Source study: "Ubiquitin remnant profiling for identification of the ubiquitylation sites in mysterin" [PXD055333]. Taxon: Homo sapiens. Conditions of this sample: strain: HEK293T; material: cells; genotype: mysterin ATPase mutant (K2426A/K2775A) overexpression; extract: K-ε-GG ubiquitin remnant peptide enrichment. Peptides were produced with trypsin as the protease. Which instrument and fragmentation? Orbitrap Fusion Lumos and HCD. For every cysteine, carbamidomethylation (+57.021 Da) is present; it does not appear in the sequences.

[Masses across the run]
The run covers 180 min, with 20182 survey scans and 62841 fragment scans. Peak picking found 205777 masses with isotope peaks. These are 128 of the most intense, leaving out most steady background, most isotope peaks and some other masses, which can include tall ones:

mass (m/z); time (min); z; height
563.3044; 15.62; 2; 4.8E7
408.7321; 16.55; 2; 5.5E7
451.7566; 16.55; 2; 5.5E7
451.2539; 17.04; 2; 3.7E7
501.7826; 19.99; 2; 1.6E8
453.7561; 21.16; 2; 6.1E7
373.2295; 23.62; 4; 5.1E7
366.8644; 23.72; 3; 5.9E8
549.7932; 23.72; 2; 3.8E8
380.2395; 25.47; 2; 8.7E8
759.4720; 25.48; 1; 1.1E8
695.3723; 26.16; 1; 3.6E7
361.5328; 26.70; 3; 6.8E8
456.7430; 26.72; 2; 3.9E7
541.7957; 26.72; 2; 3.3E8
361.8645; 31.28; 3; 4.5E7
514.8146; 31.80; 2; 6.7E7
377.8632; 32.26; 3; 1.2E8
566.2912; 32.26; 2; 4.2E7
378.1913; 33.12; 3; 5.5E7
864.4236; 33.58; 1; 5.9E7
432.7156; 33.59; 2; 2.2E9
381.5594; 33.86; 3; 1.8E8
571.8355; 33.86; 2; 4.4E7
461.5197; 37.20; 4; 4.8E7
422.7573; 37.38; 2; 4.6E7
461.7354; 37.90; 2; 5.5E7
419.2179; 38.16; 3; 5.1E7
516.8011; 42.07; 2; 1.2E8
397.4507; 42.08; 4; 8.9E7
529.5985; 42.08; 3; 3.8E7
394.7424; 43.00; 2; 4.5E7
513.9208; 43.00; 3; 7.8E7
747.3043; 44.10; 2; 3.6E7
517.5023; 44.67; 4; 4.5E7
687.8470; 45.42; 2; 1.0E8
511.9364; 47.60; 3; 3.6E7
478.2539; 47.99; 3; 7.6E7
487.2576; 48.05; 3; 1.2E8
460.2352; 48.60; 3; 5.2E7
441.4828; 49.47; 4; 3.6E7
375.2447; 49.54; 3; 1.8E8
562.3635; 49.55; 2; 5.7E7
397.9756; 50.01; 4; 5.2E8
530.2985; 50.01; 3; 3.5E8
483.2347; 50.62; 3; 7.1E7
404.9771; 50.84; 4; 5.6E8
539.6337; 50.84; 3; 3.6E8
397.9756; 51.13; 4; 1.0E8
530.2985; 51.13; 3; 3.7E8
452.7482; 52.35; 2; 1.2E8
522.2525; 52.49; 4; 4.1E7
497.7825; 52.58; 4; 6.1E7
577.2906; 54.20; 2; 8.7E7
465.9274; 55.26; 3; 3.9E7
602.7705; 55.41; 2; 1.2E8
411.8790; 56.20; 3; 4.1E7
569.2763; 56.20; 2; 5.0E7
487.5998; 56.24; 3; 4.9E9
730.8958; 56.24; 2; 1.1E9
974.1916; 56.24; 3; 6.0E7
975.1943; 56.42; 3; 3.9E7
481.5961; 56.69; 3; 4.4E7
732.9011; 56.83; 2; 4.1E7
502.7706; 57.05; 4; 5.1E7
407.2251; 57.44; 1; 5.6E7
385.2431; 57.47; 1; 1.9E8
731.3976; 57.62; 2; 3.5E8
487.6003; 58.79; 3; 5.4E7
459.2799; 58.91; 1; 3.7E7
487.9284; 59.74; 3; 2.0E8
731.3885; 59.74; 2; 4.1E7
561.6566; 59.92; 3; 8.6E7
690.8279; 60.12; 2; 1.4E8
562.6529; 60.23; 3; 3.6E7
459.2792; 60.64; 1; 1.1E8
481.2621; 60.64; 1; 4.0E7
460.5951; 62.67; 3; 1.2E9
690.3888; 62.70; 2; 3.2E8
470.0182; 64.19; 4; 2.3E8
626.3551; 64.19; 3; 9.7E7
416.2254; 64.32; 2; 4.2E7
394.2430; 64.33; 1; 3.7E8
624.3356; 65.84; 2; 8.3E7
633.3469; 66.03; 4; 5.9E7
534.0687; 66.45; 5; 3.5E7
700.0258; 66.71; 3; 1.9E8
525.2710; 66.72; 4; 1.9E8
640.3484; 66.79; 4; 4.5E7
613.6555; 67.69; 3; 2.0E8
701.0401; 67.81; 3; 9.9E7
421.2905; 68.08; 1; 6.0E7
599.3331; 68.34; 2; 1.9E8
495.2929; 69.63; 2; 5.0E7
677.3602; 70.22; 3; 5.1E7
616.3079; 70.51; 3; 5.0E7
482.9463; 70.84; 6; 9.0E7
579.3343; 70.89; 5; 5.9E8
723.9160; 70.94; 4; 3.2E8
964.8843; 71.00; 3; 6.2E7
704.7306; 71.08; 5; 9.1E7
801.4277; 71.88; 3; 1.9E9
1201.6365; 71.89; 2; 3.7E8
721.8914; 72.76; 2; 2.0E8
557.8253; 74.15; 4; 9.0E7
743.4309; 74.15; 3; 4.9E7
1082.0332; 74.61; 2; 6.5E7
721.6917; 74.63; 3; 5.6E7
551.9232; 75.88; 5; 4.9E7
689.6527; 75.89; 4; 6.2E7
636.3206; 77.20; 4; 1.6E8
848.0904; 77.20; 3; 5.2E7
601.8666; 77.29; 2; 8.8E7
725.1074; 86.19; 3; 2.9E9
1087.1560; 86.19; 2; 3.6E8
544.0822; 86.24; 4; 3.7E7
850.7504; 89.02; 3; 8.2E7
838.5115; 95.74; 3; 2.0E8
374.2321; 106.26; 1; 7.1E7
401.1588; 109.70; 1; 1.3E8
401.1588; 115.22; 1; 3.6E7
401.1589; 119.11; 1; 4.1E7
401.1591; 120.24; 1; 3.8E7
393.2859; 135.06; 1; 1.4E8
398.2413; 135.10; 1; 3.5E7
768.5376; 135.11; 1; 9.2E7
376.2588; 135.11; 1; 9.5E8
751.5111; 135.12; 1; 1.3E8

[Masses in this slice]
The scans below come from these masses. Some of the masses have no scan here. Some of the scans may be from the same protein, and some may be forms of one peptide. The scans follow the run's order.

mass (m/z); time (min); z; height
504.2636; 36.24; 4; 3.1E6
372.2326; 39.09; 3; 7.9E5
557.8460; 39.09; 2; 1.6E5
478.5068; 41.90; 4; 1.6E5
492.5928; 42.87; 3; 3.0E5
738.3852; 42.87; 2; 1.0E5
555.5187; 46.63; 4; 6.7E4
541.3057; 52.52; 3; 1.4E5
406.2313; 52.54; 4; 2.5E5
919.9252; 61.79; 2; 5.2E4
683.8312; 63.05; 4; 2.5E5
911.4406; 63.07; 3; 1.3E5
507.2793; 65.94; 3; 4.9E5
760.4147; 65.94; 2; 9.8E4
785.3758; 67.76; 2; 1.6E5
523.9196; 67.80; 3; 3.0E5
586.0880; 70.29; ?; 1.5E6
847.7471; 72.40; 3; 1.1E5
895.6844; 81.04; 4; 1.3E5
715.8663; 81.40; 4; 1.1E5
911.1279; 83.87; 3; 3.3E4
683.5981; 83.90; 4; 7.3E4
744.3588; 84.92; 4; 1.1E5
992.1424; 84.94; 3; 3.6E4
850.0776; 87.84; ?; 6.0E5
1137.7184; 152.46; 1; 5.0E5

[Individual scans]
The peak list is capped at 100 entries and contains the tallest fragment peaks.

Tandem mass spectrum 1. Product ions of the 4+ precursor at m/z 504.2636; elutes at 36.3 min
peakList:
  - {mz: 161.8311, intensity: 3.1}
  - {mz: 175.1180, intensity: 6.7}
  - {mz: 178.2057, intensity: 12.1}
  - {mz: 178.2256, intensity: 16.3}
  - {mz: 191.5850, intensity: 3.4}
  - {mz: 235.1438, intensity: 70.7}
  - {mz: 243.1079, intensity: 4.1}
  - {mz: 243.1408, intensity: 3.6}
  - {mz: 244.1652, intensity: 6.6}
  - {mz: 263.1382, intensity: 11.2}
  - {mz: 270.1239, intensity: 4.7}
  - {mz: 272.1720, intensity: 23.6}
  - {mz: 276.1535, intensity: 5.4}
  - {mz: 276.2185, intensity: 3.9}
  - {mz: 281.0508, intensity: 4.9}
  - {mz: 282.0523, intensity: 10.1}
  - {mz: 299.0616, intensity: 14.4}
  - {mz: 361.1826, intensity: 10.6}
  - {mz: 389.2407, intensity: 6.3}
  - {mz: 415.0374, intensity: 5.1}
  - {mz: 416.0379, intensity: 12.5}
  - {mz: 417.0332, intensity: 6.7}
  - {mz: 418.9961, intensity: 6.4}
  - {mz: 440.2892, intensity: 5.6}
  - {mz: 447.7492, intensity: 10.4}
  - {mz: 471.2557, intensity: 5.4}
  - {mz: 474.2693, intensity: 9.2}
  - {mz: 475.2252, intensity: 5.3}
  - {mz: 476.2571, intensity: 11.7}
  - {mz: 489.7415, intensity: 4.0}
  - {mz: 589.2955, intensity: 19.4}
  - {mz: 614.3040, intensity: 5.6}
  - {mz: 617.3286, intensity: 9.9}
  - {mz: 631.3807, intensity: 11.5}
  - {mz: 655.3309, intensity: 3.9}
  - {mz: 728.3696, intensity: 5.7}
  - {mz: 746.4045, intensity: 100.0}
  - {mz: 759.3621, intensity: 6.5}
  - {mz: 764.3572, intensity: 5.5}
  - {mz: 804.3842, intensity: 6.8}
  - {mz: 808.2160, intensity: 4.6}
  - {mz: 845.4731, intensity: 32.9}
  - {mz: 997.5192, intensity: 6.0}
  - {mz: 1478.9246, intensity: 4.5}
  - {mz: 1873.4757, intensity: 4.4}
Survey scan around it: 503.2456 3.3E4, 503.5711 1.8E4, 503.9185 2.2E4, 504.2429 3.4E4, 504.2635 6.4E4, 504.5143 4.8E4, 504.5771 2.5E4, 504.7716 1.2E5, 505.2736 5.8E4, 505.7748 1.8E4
ID: no peptide assigned

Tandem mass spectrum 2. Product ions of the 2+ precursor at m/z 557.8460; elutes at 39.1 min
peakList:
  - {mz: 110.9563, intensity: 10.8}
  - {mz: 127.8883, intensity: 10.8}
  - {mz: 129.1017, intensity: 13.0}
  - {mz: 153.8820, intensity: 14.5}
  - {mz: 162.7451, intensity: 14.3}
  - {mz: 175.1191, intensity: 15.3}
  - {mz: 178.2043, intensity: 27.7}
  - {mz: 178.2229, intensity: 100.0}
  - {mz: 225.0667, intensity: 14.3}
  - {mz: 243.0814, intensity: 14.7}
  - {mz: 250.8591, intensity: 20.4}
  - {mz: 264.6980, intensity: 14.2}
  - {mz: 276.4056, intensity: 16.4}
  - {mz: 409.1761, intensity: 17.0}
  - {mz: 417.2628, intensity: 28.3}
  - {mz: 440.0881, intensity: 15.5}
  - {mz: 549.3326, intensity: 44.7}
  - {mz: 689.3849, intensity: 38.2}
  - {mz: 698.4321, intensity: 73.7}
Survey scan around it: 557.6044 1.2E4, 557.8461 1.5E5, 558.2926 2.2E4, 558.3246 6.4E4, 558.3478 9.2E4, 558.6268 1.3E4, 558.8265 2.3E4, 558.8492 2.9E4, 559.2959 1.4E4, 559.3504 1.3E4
ID: LFRPLAK[GG]R [probable]
From: Ceramide synthase 1 (CERS1, P27544)
Peak identities:
ion	m/z
y1	175.1191
b3	417.2628
parent-NH3++	549.3326
b6	698.4321

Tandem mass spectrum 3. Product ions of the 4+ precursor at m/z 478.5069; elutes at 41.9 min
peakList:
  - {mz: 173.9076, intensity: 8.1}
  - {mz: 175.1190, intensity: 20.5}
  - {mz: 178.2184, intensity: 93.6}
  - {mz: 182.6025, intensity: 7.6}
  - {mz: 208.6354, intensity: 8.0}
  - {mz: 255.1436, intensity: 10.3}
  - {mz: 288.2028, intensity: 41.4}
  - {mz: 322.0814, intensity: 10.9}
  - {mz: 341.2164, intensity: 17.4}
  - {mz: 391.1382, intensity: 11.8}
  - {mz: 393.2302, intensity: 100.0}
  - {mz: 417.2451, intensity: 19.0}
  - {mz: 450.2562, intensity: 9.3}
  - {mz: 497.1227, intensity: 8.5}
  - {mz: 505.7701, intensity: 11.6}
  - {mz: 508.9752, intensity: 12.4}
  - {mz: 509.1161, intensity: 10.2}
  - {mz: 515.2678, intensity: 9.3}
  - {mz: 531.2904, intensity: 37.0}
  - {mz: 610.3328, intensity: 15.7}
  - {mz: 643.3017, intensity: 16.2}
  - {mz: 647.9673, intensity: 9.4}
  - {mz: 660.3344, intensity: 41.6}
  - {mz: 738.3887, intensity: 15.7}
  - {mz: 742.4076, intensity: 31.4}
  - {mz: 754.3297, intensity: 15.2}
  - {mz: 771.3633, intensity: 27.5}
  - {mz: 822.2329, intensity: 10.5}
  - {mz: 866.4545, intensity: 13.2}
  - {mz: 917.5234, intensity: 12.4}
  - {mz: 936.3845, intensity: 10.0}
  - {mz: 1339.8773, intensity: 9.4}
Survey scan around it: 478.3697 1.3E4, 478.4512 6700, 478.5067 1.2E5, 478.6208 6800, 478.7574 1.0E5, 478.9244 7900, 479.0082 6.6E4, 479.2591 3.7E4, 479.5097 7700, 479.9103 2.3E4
ID: GSKPGK[GG]NVQLQENEIR [favoured]; GSK[GG]PGKNVQLQENEIR [outside chance]
Too few site-determining ions to place the modification firmly.
From: Serine/threonine-protein phosphatase PP1-gamma catalytic subunit (PPP1CC, P36873)
Peak identities, assuming the first:
ion	m/z
y1	175.1190
b3-H2O	255.1436
y2	288.2028
int VQL	341.2164
y3	417.2451
b9++	505.7701
y8++	515.2678
y4	531.2904
int PGK[GG]NV	610.3328
y5-NH3	643.3017
y5	660.3344
int PGK[GG]NVQ	738.3887
y6-NH3	771.3633

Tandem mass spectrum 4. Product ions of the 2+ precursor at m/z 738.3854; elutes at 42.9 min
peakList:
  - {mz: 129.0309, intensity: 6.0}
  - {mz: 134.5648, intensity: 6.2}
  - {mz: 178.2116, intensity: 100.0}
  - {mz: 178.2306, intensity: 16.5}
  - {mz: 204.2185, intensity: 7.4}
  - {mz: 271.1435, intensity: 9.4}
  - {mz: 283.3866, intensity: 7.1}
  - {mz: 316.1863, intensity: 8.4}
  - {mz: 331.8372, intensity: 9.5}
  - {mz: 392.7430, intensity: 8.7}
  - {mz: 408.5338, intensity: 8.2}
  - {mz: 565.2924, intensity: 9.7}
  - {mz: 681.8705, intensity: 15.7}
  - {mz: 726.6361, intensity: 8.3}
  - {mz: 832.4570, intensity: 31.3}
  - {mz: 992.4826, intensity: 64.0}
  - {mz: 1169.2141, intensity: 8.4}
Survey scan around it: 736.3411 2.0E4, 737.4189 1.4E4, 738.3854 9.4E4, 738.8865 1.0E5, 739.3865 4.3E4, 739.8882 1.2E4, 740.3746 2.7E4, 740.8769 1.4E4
ID: AGLK[GG]CGPITSTTR [probable]
From: Ankyrin repeat and LEM domain-containing protein 2 (ANKLE2, Q86XL3)
Peak identities:
ion	m/z
y5	565.2924
y8	832.4570
y9	992.4826

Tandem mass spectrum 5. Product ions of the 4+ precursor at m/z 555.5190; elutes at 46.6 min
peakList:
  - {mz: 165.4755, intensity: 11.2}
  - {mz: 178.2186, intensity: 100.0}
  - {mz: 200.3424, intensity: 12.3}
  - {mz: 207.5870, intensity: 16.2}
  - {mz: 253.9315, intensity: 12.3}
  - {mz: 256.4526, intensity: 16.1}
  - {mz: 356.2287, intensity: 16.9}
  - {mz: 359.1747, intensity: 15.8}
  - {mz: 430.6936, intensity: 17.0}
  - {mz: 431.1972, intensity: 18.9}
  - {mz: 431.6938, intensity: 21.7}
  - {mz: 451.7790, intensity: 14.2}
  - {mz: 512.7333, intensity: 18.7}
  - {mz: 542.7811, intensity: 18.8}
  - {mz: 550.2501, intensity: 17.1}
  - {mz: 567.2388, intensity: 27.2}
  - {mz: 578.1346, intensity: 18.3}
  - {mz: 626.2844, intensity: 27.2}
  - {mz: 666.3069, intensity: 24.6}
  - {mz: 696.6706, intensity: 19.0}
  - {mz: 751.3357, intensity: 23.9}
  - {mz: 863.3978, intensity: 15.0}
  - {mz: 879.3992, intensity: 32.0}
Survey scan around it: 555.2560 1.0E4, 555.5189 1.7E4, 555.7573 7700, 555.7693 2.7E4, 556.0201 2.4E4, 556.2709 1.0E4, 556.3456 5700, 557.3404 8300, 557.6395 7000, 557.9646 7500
ID: MK[GG]HEKTVDIYGHVTCMR [uncertain]; MKHEK[GG]TVDIYGHVTCMR [uncertain]
Too few site-determining ions to place the modification firmly.
From: Receptor-type tyrosine-protein phosphatase F (PTPRF, P10586)
Peak identities, assuming the first:
ion	m/z
y7++	430.6936
y4	567.2388
y10++	626.2844
y5	666.3069
y16+++	696.6706

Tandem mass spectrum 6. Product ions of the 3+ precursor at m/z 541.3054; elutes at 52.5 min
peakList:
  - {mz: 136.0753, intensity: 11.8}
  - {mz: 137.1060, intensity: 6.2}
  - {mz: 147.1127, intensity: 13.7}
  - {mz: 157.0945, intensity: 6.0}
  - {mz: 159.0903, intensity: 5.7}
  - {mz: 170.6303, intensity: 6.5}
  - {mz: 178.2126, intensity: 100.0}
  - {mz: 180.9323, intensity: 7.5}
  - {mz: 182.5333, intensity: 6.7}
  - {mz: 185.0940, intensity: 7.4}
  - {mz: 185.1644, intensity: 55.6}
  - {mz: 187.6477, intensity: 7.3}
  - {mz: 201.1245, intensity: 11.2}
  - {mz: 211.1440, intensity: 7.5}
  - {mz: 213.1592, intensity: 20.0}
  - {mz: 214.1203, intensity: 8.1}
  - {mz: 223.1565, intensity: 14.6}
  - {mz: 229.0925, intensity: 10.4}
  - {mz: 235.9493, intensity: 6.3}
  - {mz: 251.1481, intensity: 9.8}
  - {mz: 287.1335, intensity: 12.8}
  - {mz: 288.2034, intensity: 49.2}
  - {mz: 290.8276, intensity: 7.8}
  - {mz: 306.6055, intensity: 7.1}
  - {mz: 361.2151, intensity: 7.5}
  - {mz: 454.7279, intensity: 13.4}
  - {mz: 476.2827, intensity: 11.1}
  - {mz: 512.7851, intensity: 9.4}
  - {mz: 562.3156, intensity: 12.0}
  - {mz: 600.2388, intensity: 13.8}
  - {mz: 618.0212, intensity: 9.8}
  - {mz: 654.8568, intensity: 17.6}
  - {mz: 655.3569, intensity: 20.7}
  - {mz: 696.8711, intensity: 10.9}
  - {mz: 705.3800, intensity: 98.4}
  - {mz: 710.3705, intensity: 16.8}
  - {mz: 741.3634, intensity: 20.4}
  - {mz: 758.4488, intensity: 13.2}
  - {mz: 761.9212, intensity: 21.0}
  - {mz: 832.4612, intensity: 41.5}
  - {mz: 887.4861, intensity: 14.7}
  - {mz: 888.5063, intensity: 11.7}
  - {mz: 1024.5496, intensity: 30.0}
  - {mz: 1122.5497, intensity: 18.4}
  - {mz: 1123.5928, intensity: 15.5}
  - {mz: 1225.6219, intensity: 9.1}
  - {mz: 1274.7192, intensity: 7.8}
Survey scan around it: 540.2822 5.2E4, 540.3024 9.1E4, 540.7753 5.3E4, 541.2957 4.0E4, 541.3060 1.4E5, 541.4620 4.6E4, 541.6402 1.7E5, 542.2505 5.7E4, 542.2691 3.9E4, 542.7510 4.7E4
ID: VLTGQVHELK[GG]DLR [secure]
From: Ceramide synthase 1 (CERS1, P27544)
Peak identities:
ion	m/z
a2	185.1644
b2	213.1592
int TGQ	287.1335
y2	288.2034
y7++	512.7851
y8++	562.3156
y10++	654.8568
y10++ M+1	655.3569
y11-NH3++	696.8711
y11++	705.3800
y5	758.4488
y12++	761.9212
y6	887.4861
y7	1024.5496

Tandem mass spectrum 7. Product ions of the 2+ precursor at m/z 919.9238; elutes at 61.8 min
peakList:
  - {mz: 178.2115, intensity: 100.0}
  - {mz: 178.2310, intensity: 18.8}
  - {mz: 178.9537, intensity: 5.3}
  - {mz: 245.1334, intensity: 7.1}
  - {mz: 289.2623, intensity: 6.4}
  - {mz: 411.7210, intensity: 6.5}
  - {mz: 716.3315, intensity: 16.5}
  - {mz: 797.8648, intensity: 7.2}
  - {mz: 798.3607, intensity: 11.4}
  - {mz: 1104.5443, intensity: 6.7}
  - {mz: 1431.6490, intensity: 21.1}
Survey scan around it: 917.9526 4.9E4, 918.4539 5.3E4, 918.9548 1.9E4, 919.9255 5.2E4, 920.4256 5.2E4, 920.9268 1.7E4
ID: LMYPDDDEAMLQK[GG]R [uncertain]
From: Ankyrin repeat and LEM domain-containing protein 2 (ANKLE2, Q86XL3), if the peptide is right
Peak identities:
ion	m/z
b2	245.1334
y11++	716.3315
y12++	797.8648
y12++ M+1	798.3607
y8	1104.5443
y11	1431.6490

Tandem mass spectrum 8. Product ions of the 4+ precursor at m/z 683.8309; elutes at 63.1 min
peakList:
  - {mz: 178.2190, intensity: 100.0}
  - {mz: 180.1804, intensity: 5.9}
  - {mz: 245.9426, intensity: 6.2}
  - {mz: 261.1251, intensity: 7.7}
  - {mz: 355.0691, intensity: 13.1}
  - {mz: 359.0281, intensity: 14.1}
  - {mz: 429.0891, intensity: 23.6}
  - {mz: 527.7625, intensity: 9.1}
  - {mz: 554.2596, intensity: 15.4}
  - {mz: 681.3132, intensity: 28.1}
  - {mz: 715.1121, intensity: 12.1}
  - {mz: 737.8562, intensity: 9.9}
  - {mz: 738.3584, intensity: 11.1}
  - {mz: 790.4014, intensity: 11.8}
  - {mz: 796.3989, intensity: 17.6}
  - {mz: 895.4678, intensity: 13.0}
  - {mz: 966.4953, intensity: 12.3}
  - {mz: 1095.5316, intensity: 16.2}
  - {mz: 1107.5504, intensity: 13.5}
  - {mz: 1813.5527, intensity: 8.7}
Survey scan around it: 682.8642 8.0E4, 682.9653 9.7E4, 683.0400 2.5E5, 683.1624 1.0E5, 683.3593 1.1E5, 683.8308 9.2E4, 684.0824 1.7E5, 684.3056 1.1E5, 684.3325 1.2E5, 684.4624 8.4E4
ID: NLHDALSGHTSNNIYEAVK[GG]YSER [probable]
From: Elongator complex protein 3 (ELP3, Q9H9T3)
Peak identities:
ion	m/z
y4	554.2596
b13++	681.3132
b14++	737.8562
b14++ M+1	738.3584
y5	796.3989
y6	895.4678
y7	966.4953
y8	1095.5316

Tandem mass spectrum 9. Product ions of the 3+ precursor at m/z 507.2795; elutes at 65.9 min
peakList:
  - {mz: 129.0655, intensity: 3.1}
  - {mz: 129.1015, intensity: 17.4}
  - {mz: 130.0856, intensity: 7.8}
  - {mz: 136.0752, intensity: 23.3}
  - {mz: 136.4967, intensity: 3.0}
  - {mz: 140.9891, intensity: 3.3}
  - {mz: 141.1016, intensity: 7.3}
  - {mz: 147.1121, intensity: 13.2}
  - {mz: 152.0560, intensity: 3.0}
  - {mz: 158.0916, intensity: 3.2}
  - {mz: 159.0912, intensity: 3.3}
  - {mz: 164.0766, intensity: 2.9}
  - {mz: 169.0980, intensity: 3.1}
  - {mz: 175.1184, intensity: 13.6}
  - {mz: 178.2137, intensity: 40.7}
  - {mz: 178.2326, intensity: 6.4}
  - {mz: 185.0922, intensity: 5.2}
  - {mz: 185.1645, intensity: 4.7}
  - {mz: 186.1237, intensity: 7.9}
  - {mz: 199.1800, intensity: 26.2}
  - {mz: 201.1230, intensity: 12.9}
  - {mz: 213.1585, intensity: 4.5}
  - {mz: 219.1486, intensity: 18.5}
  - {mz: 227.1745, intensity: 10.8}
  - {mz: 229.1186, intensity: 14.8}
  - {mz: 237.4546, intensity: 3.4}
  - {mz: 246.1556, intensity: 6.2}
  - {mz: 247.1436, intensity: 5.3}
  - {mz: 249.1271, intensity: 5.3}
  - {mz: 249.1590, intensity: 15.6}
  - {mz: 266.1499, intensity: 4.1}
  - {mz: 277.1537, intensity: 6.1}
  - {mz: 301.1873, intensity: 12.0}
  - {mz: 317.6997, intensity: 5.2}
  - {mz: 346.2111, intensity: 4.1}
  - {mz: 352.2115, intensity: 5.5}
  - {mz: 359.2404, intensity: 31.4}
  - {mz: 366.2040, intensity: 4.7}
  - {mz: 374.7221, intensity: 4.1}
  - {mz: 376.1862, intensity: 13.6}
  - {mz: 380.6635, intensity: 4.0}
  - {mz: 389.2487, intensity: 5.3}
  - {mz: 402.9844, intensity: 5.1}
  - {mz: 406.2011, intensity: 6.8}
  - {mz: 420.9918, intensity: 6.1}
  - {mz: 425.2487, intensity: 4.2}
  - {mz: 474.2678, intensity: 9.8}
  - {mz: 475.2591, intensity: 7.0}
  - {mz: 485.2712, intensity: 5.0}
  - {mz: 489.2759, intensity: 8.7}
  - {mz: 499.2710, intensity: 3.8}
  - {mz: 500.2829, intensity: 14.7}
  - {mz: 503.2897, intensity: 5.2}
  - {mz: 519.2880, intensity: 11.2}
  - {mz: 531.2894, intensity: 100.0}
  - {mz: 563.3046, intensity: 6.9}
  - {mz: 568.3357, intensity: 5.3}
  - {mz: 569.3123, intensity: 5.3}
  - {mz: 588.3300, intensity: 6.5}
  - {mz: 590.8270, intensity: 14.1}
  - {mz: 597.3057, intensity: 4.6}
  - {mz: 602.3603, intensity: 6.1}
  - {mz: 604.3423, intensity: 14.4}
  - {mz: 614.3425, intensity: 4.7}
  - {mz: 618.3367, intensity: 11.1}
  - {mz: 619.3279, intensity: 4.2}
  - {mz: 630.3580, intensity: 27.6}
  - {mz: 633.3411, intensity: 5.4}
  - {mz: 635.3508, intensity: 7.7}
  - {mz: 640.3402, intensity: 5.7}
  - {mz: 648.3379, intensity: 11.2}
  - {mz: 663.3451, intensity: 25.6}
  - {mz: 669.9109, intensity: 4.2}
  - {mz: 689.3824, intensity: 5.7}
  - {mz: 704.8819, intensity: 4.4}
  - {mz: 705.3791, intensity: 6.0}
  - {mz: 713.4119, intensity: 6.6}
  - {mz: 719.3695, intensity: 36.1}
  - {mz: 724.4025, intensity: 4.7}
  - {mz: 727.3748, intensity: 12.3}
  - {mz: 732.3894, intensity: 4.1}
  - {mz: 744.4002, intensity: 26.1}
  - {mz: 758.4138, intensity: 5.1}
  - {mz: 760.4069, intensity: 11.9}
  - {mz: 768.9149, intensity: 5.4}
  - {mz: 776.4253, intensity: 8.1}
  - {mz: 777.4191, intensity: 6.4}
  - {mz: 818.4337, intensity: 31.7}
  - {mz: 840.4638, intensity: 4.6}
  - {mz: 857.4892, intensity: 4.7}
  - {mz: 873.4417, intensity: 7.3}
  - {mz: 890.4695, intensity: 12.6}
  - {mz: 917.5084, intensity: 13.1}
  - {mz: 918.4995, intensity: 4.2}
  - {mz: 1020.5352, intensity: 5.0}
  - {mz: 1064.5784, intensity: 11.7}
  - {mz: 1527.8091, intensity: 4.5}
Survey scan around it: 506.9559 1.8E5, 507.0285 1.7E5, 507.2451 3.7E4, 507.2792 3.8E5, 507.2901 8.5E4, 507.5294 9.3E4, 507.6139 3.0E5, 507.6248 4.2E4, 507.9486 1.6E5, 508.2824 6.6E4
ID: SGLK[GG]YINVGDLAR [secure]
From: Adenylate kinase isoenzyme 6 (AK6, Q9Y3D8)
Peak identities:
ion	m/z
imm. Y	136.0752
y1-NH3	158.0916
y1	175.1184
y2	246.1556
y5++	266.1499
y3	359.2404
y4	474.2678
b4	500.2829
y5	531.2894
y6	630.3580
a5	635.3508
b5	663.3451
y7-NH3	727.3748
y7	744.4002
b6-H2O	758.4138
b6	776.4253
y8-NH3	840.4638
y8	857.4892
b7-NH3	873.4417
b7	890.4695
y9	1020.5352

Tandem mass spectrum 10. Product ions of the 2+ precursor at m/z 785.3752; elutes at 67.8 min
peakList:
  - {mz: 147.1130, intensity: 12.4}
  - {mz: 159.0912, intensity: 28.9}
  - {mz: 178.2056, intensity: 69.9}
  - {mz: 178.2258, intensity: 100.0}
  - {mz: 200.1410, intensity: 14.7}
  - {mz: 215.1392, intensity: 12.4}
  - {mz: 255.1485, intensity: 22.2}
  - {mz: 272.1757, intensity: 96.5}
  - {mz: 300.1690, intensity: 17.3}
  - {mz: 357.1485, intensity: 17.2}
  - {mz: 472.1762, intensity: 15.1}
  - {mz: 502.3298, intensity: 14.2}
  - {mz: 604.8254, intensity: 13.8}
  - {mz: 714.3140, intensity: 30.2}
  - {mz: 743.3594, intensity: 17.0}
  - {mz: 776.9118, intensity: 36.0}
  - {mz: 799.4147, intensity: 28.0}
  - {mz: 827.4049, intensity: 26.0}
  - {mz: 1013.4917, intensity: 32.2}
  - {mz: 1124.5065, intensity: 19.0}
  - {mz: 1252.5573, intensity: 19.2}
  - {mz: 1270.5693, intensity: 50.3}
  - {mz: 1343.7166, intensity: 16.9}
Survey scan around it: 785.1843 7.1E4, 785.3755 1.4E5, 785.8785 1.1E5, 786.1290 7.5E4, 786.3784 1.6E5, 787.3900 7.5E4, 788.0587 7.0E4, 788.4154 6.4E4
ID: WIEQWIK[GG]DHNS [secure]
From: Adenylate kinase isoenzyme 6 (AK6, Q9Y3D8)
Peak identities:
ion	m/z
imm. W	159.0912
a2	272.1757
b2	300.1690
y3	357.1485
y4	472.1762
y5	714.3140
b5	743.3594
y6	827.4049
y7	1013.4917
y8-NH3	1124.5065
y9-H2O	1252.5573
y9	1270.5693

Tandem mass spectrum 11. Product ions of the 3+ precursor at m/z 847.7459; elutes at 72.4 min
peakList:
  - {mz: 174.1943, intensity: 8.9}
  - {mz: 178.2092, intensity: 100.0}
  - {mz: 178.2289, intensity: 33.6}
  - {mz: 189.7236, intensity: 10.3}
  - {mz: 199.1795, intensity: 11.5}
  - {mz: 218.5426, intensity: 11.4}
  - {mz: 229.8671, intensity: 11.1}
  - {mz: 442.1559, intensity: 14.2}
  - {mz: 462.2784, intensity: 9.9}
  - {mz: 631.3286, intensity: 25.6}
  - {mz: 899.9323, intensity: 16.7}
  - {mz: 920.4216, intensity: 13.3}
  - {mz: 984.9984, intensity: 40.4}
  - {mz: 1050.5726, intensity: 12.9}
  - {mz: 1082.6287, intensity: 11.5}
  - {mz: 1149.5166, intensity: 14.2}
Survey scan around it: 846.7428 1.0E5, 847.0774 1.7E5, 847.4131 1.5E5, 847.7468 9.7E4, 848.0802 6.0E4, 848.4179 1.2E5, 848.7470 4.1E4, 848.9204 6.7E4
ID: DEQSIGLK[GG]DSLLAHSSDPVEMR [uncertain]
From: Receptor-type tyrosine-protein phosphatase F (PTPRF, P10586), if the peptide is right
Peak identities:
ion	m/z
b4-H2O	442.1559
y5	631.3286
y15++	899.9323
y8	920.4216
y17++	984.9984

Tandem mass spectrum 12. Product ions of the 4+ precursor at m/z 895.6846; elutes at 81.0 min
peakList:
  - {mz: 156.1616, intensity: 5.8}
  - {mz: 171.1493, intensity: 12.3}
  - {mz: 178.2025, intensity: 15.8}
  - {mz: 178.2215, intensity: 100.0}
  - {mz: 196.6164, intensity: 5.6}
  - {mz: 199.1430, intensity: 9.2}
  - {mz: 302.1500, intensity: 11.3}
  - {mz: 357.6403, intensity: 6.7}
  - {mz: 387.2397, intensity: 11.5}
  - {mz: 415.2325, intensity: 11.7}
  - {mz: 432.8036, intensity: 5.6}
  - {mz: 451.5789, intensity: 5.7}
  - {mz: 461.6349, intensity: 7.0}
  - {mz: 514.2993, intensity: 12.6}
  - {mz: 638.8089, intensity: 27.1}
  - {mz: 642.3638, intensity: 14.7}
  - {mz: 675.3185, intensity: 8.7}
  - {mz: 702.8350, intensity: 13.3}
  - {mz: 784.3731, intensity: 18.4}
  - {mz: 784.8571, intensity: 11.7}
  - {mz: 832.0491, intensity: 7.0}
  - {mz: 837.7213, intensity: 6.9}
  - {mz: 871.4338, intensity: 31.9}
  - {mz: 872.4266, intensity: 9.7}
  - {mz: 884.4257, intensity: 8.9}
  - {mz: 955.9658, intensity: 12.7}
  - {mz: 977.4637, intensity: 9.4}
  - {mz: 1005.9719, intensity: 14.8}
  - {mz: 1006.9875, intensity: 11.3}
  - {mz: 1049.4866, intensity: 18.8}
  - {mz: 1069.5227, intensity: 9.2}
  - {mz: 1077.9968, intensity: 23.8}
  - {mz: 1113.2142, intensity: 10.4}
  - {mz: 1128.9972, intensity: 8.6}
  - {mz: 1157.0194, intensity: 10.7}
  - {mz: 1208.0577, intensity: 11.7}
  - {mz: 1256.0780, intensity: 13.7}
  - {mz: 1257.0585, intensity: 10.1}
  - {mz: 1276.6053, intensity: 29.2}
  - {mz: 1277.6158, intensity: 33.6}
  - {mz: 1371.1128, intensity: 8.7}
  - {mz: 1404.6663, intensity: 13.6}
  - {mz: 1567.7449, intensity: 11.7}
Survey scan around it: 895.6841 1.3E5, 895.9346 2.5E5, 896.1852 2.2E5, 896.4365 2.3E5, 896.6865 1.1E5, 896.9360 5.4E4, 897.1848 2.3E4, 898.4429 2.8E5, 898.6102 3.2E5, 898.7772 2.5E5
ID: VVPGFIVQGGDPTGTGSGGESIYGAPFK[GG]DEFHSR [probable]
From: Spliceosome-associated protein CWC27 homolog (CWC27, Q6UX04)
Peak identities:
ion	m/z
a2	171.1493
b2	199.1430
int PGF	302.1500
int PGFI	415.2325
int PGFIV	514.2993
y9++	638.8089
int PGFIVQ	642.3638
y5	675.3185
y11++	702.8350
y12++	784.3731
y23+++	837.7213
y14++	884.4257
y16++	977.4637
y17++	1005.9719
y18++	1049.4866
y19++	1077.9968
y21++	1157.0194
y23++	1256.0780
y9	1276.6053
y9 M+1	1277.6158
y11	1404.6663
y12	1567.7449

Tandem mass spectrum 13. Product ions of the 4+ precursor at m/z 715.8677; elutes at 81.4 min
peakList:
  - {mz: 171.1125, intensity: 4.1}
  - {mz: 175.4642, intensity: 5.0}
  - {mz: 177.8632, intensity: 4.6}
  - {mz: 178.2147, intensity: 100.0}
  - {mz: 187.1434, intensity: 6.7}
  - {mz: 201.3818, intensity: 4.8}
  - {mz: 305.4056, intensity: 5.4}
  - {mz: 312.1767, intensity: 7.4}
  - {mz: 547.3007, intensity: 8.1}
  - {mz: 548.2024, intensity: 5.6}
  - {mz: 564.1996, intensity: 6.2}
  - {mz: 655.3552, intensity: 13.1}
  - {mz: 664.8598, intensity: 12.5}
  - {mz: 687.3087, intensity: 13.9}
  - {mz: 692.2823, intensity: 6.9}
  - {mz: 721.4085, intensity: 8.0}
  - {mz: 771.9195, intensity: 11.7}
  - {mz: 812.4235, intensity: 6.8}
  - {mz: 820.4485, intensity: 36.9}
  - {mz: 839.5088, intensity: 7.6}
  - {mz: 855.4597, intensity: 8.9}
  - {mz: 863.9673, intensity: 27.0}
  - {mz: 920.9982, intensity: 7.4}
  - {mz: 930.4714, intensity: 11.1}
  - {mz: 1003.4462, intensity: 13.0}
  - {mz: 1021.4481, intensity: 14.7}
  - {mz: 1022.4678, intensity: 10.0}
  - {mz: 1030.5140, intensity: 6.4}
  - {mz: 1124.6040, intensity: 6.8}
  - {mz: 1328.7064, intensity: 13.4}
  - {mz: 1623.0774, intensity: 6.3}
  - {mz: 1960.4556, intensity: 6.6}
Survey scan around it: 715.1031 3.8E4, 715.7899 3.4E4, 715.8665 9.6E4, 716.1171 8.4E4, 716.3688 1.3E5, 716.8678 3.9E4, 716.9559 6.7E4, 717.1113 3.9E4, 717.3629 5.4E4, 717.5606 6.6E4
ID: KFN[Deamidated]GEDIDTISPTLGFNIK[GG]TLEHR [probable]
From: ADP-ribosylation factor-like protein 2 (ARL2, P36404)
Peak identities:
ion	m/z
int LG	171.1125
y2	312.1767
y13+++	547.3007
y5	655.3552
y10++	664.8598
b6	692.2823
y11++	721.4085
y12++	771.9195
y13++	820.4485
y14-NH3++	855.4597
y14++	863.9673
b9-H2O	1003.4462
b9	1021.4481
y8	1124.6040
y10	1328.7064

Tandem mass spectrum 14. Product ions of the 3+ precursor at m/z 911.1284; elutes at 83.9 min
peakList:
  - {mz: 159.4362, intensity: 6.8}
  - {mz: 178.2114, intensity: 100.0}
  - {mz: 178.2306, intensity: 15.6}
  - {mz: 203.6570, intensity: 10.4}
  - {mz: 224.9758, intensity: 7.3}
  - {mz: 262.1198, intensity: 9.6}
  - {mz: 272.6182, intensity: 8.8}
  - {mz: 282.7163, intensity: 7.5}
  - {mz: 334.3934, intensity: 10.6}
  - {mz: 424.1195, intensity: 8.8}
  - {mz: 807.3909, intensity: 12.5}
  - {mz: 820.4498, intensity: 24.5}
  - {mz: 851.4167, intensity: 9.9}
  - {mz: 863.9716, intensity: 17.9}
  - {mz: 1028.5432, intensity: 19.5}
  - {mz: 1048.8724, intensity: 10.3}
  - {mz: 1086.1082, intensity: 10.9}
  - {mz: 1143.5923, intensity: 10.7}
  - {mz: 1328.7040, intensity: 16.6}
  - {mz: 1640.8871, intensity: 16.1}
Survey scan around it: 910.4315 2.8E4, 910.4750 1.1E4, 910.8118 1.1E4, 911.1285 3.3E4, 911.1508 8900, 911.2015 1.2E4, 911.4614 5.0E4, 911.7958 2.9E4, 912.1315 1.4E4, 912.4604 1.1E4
Compared with scan 13, this peptide measures about 129.08 Da lighter. Recurring here: that scan's y10, y13++ and y14++.
ID: FNGEDIDTISPTLGFNIK[GG]TLEHR [uncertain]
From: ADP-ribosylation factor-like protein 2 (ARL2, P36404), if the peptide is right
Peak identities:
ion	m/z
b2	262.1198
y13++	820.4498
y14++	863.9716
y17++	1028.5432
y10	1328.7040

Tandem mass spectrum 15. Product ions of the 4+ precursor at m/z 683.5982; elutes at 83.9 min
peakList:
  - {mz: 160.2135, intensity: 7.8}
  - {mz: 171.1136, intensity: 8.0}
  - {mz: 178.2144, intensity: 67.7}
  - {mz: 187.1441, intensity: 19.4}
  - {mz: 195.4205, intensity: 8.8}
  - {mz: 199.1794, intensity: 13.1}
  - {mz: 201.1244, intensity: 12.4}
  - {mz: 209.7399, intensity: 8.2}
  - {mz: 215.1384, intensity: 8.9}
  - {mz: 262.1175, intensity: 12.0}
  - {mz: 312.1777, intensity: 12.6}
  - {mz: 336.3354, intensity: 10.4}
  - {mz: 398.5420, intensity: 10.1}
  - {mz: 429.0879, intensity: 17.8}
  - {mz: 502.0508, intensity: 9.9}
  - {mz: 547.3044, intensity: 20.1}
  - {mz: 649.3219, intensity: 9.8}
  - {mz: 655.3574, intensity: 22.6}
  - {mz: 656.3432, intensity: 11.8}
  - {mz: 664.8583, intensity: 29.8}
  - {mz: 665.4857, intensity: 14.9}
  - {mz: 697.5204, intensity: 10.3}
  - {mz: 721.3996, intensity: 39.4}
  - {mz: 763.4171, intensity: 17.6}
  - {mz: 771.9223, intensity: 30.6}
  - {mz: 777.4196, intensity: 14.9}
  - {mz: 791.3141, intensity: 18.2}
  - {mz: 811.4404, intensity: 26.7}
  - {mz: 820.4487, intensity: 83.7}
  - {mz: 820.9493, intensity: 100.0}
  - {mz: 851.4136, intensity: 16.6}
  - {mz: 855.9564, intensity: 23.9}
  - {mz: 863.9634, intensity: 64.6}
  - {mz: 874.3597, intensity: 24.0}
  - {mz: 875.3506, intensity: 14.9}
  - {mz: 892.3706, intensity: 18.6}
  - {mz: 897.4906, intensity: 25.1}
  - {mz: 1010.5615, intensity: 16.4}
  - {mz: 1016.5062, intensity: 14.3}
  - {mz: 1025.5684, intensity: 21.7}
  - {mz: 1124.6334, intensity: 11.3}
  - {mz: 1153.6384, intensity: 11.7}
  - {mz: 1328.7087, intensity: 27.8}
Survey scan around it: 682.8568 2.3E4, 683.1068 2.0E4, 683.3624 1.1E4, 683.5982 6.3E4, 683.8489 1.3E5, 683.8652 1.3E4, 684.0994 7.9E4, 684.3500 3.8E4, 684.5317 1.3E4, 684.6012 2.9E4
Against scan 13, this peptide measures about 129.08 Da lighter. The peaks in common include that scan's y5, y10, y10++, y11++, y12++, y13++, y13+++ and y14++. Shifted by that mass: scan 13's b9 to 892.3706 (b8 here).
ID: FNGEDIDTISPTLGFNIK[GG]TLEHR [secure]
From: ADP-ribosylation factor-like protein 2 (ARL2, P36404)
Peak identities:
ion	m/z
int LG	171.1136
int TI-CO	187.1441
int IS	201.1244
int TI	215.1384
b2	262.1175
y2	312.1777
y13+++	547.3044
y5	655.3574
y10-NH3++	656.3432
y10++	664.8583
y11++	721.3996
y12-NH3++	763.4171
y12++	771.9223
b7	791.3141
y13-H2O++	811.4404
y13++	820.4487
y13++ M+1	820.9493
y14++	863.9634
b8-H2O	874.3597
b8-NH3	875.3506
b8	892.3706
y6	897.4906
y7	1010.5615
y10	1328.7087

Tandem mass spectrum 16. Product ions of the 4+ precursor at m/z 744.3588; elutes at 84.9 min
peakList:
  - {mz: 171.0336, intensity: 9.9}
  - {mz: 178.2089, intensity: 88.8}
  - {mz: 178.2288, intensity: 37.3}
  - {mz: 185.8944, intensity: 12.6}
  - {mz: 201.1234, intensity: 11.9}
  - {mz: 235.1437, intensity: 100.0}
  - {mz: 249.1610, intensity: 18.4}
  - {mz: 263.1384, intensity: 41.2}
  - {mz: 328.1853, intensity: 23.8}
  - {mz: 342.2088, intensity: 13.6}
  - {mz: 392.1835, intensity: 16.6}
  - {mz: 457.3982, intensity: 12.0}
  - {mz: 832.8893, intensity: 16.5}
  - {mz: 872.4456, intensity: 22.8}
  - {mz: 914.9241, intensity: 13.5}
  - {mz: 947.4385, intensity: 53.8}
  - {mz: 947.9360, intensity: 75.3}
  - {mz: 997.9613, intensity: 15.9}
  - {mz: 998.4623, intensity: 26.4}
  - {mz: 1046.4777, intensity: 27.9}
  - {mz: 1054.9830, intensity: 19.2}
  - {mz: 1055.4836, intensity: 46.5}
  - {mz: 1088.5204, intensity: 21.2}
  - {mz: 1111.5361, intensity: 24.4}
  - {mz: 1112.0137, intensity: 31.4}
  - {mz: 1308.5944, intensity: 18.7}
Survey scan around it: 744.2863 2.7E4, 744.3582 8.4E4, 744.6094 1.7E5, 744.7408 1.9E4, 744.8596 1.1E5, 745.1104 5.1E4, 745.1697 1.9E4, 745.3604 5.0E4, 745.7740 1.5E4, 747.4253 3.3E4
ID: YVVDLYLNTPDK[GG]MGYDTPLHFACK [probable]
From: Ankyrin repeat and LEM domain-containing protein 2 (ANKLE2, Q86XL3)
Peak identities:
ion	m/z
a2	235.1437
b2	263.1384
int VDL	328.1853
int DLY	392.1835
y13-NH3++	832.8893
y7	872.4456
y15++	947.4385
y15++ M+1	947.9360
y16++	997.9613
y16++ M+1	998.4623
y17-NH3++	1046.4777
y17++	1054.9830
y17++ M+1	1055.4836
y9	1088.5204
y11	1308.5944

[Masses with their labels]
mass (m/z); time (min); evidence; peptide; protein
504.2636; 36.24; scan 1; unknown; -
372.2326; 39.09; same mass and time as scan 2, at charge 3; LFRPLAK[GG]R; CERS1
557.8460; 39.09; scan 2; LFRPLAK[GG]R; CERS1
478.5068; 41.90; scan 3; GSKPGK[GG]NVQLQENEIR (site uncertain); PPP1CC
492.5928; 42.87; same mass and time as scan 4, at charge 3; AGLK[GG]CGPITSTTR; ANKLE2
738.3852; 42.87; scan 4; AGLK[GG]CGPITSTTR; ANKLE2
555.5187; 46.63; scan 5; MK[GG]HEKTVDIYGHVTCMR (site uncertain); PTPRF
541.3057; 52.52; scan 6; VLTGQVHELK[GG]DLR; CERS1
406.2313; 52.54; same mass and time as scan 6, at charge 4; VLTGQVHELK[GG]DLR; CERS1
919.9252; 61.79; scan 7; LMYPDDDEAMLQK[GG]R (uncertain); ANKLE2, if the peptide is right
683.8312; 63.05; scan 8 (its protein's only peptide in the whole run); NLHDALSGHTSNNIYEAVK[GG]YSER; ELP3 (rests on one peptide)
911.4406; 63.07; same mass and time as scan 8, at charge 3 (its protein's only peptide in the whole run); NLHDALSGHTSNNIYEAVK[GG]YSER; ELP3 (rests on one peptide)
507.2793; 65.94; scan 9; SGLK[GG]YINVGDLAR; AK6
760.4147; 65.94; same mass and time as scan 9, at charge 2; SGLK[GG]YINVGDLAR; AK6
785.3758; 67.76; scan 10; WIEQWIK[GG]DHNS; AK6
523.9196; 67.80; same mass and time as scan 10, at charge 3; WIEQWIK[GG]DHNS; AK6
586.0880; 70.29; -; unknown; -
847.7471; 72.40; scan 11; DEQSIGLK[GG]DSLLAHSSDPVEMR (uncertain); PTPRF, if the peptide is right
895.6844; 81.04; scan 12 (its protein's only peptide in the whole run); VVPGFIVQGGDPTGTGSGGESIYGAPFK[GG]DEFHSR; CWC27 (rests on one peptide)
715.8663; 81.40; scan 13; KFN[Deamidated]GEDIDTISPTLGFNIK[GG]TLEHR; ARL2
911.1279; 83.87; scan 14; FNGEDIDTISPTLGFNIK[GG]TLEHR (uncertain); ARL2, if the peptide is right
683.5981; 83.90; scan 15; FNGEDIDTISPTLGFNIK[GG]TLEHR; ARL2
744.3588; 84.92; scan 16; YVVDLYLNTPDK[GG]MGYDTPLHFACK; ANKLE2
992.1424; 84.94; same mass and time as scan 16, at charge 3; YVVDLYLNTPDK[GG]MGYDTPLHFACK; ANKLE2
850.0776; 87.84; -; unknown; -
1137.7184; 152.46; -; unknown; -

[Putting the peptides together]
- Scans 2 and 6: 2 peptides of Ceramide synthase 1 (CERS1, P27544). These scans cover residues 81-88 and 309-321 of its 350 residues.
- Scans 4 and 16: 2 peptides of Ankyrin repeat and LEM domain-containing protein 2 (ANKLE2, Q86XL3). These scans cover residues 87-99 and 398-421 of its 938 residues. Scan 7 may belong here too.
- Scans 9 and 10: 2 peptides of Adenylate kinase isoenzyme 6 (AK6, Q9Y3D8). These scans cover residues 27-39 and 162-172 of its 172 residues.
- Scans 13 and 15: 2 peptides of ADP-ribosylation factor-like protein 2 (ARL2, P36404). These scans cover residues 35-58 of its 184 residues. Scan 14 may belong here too.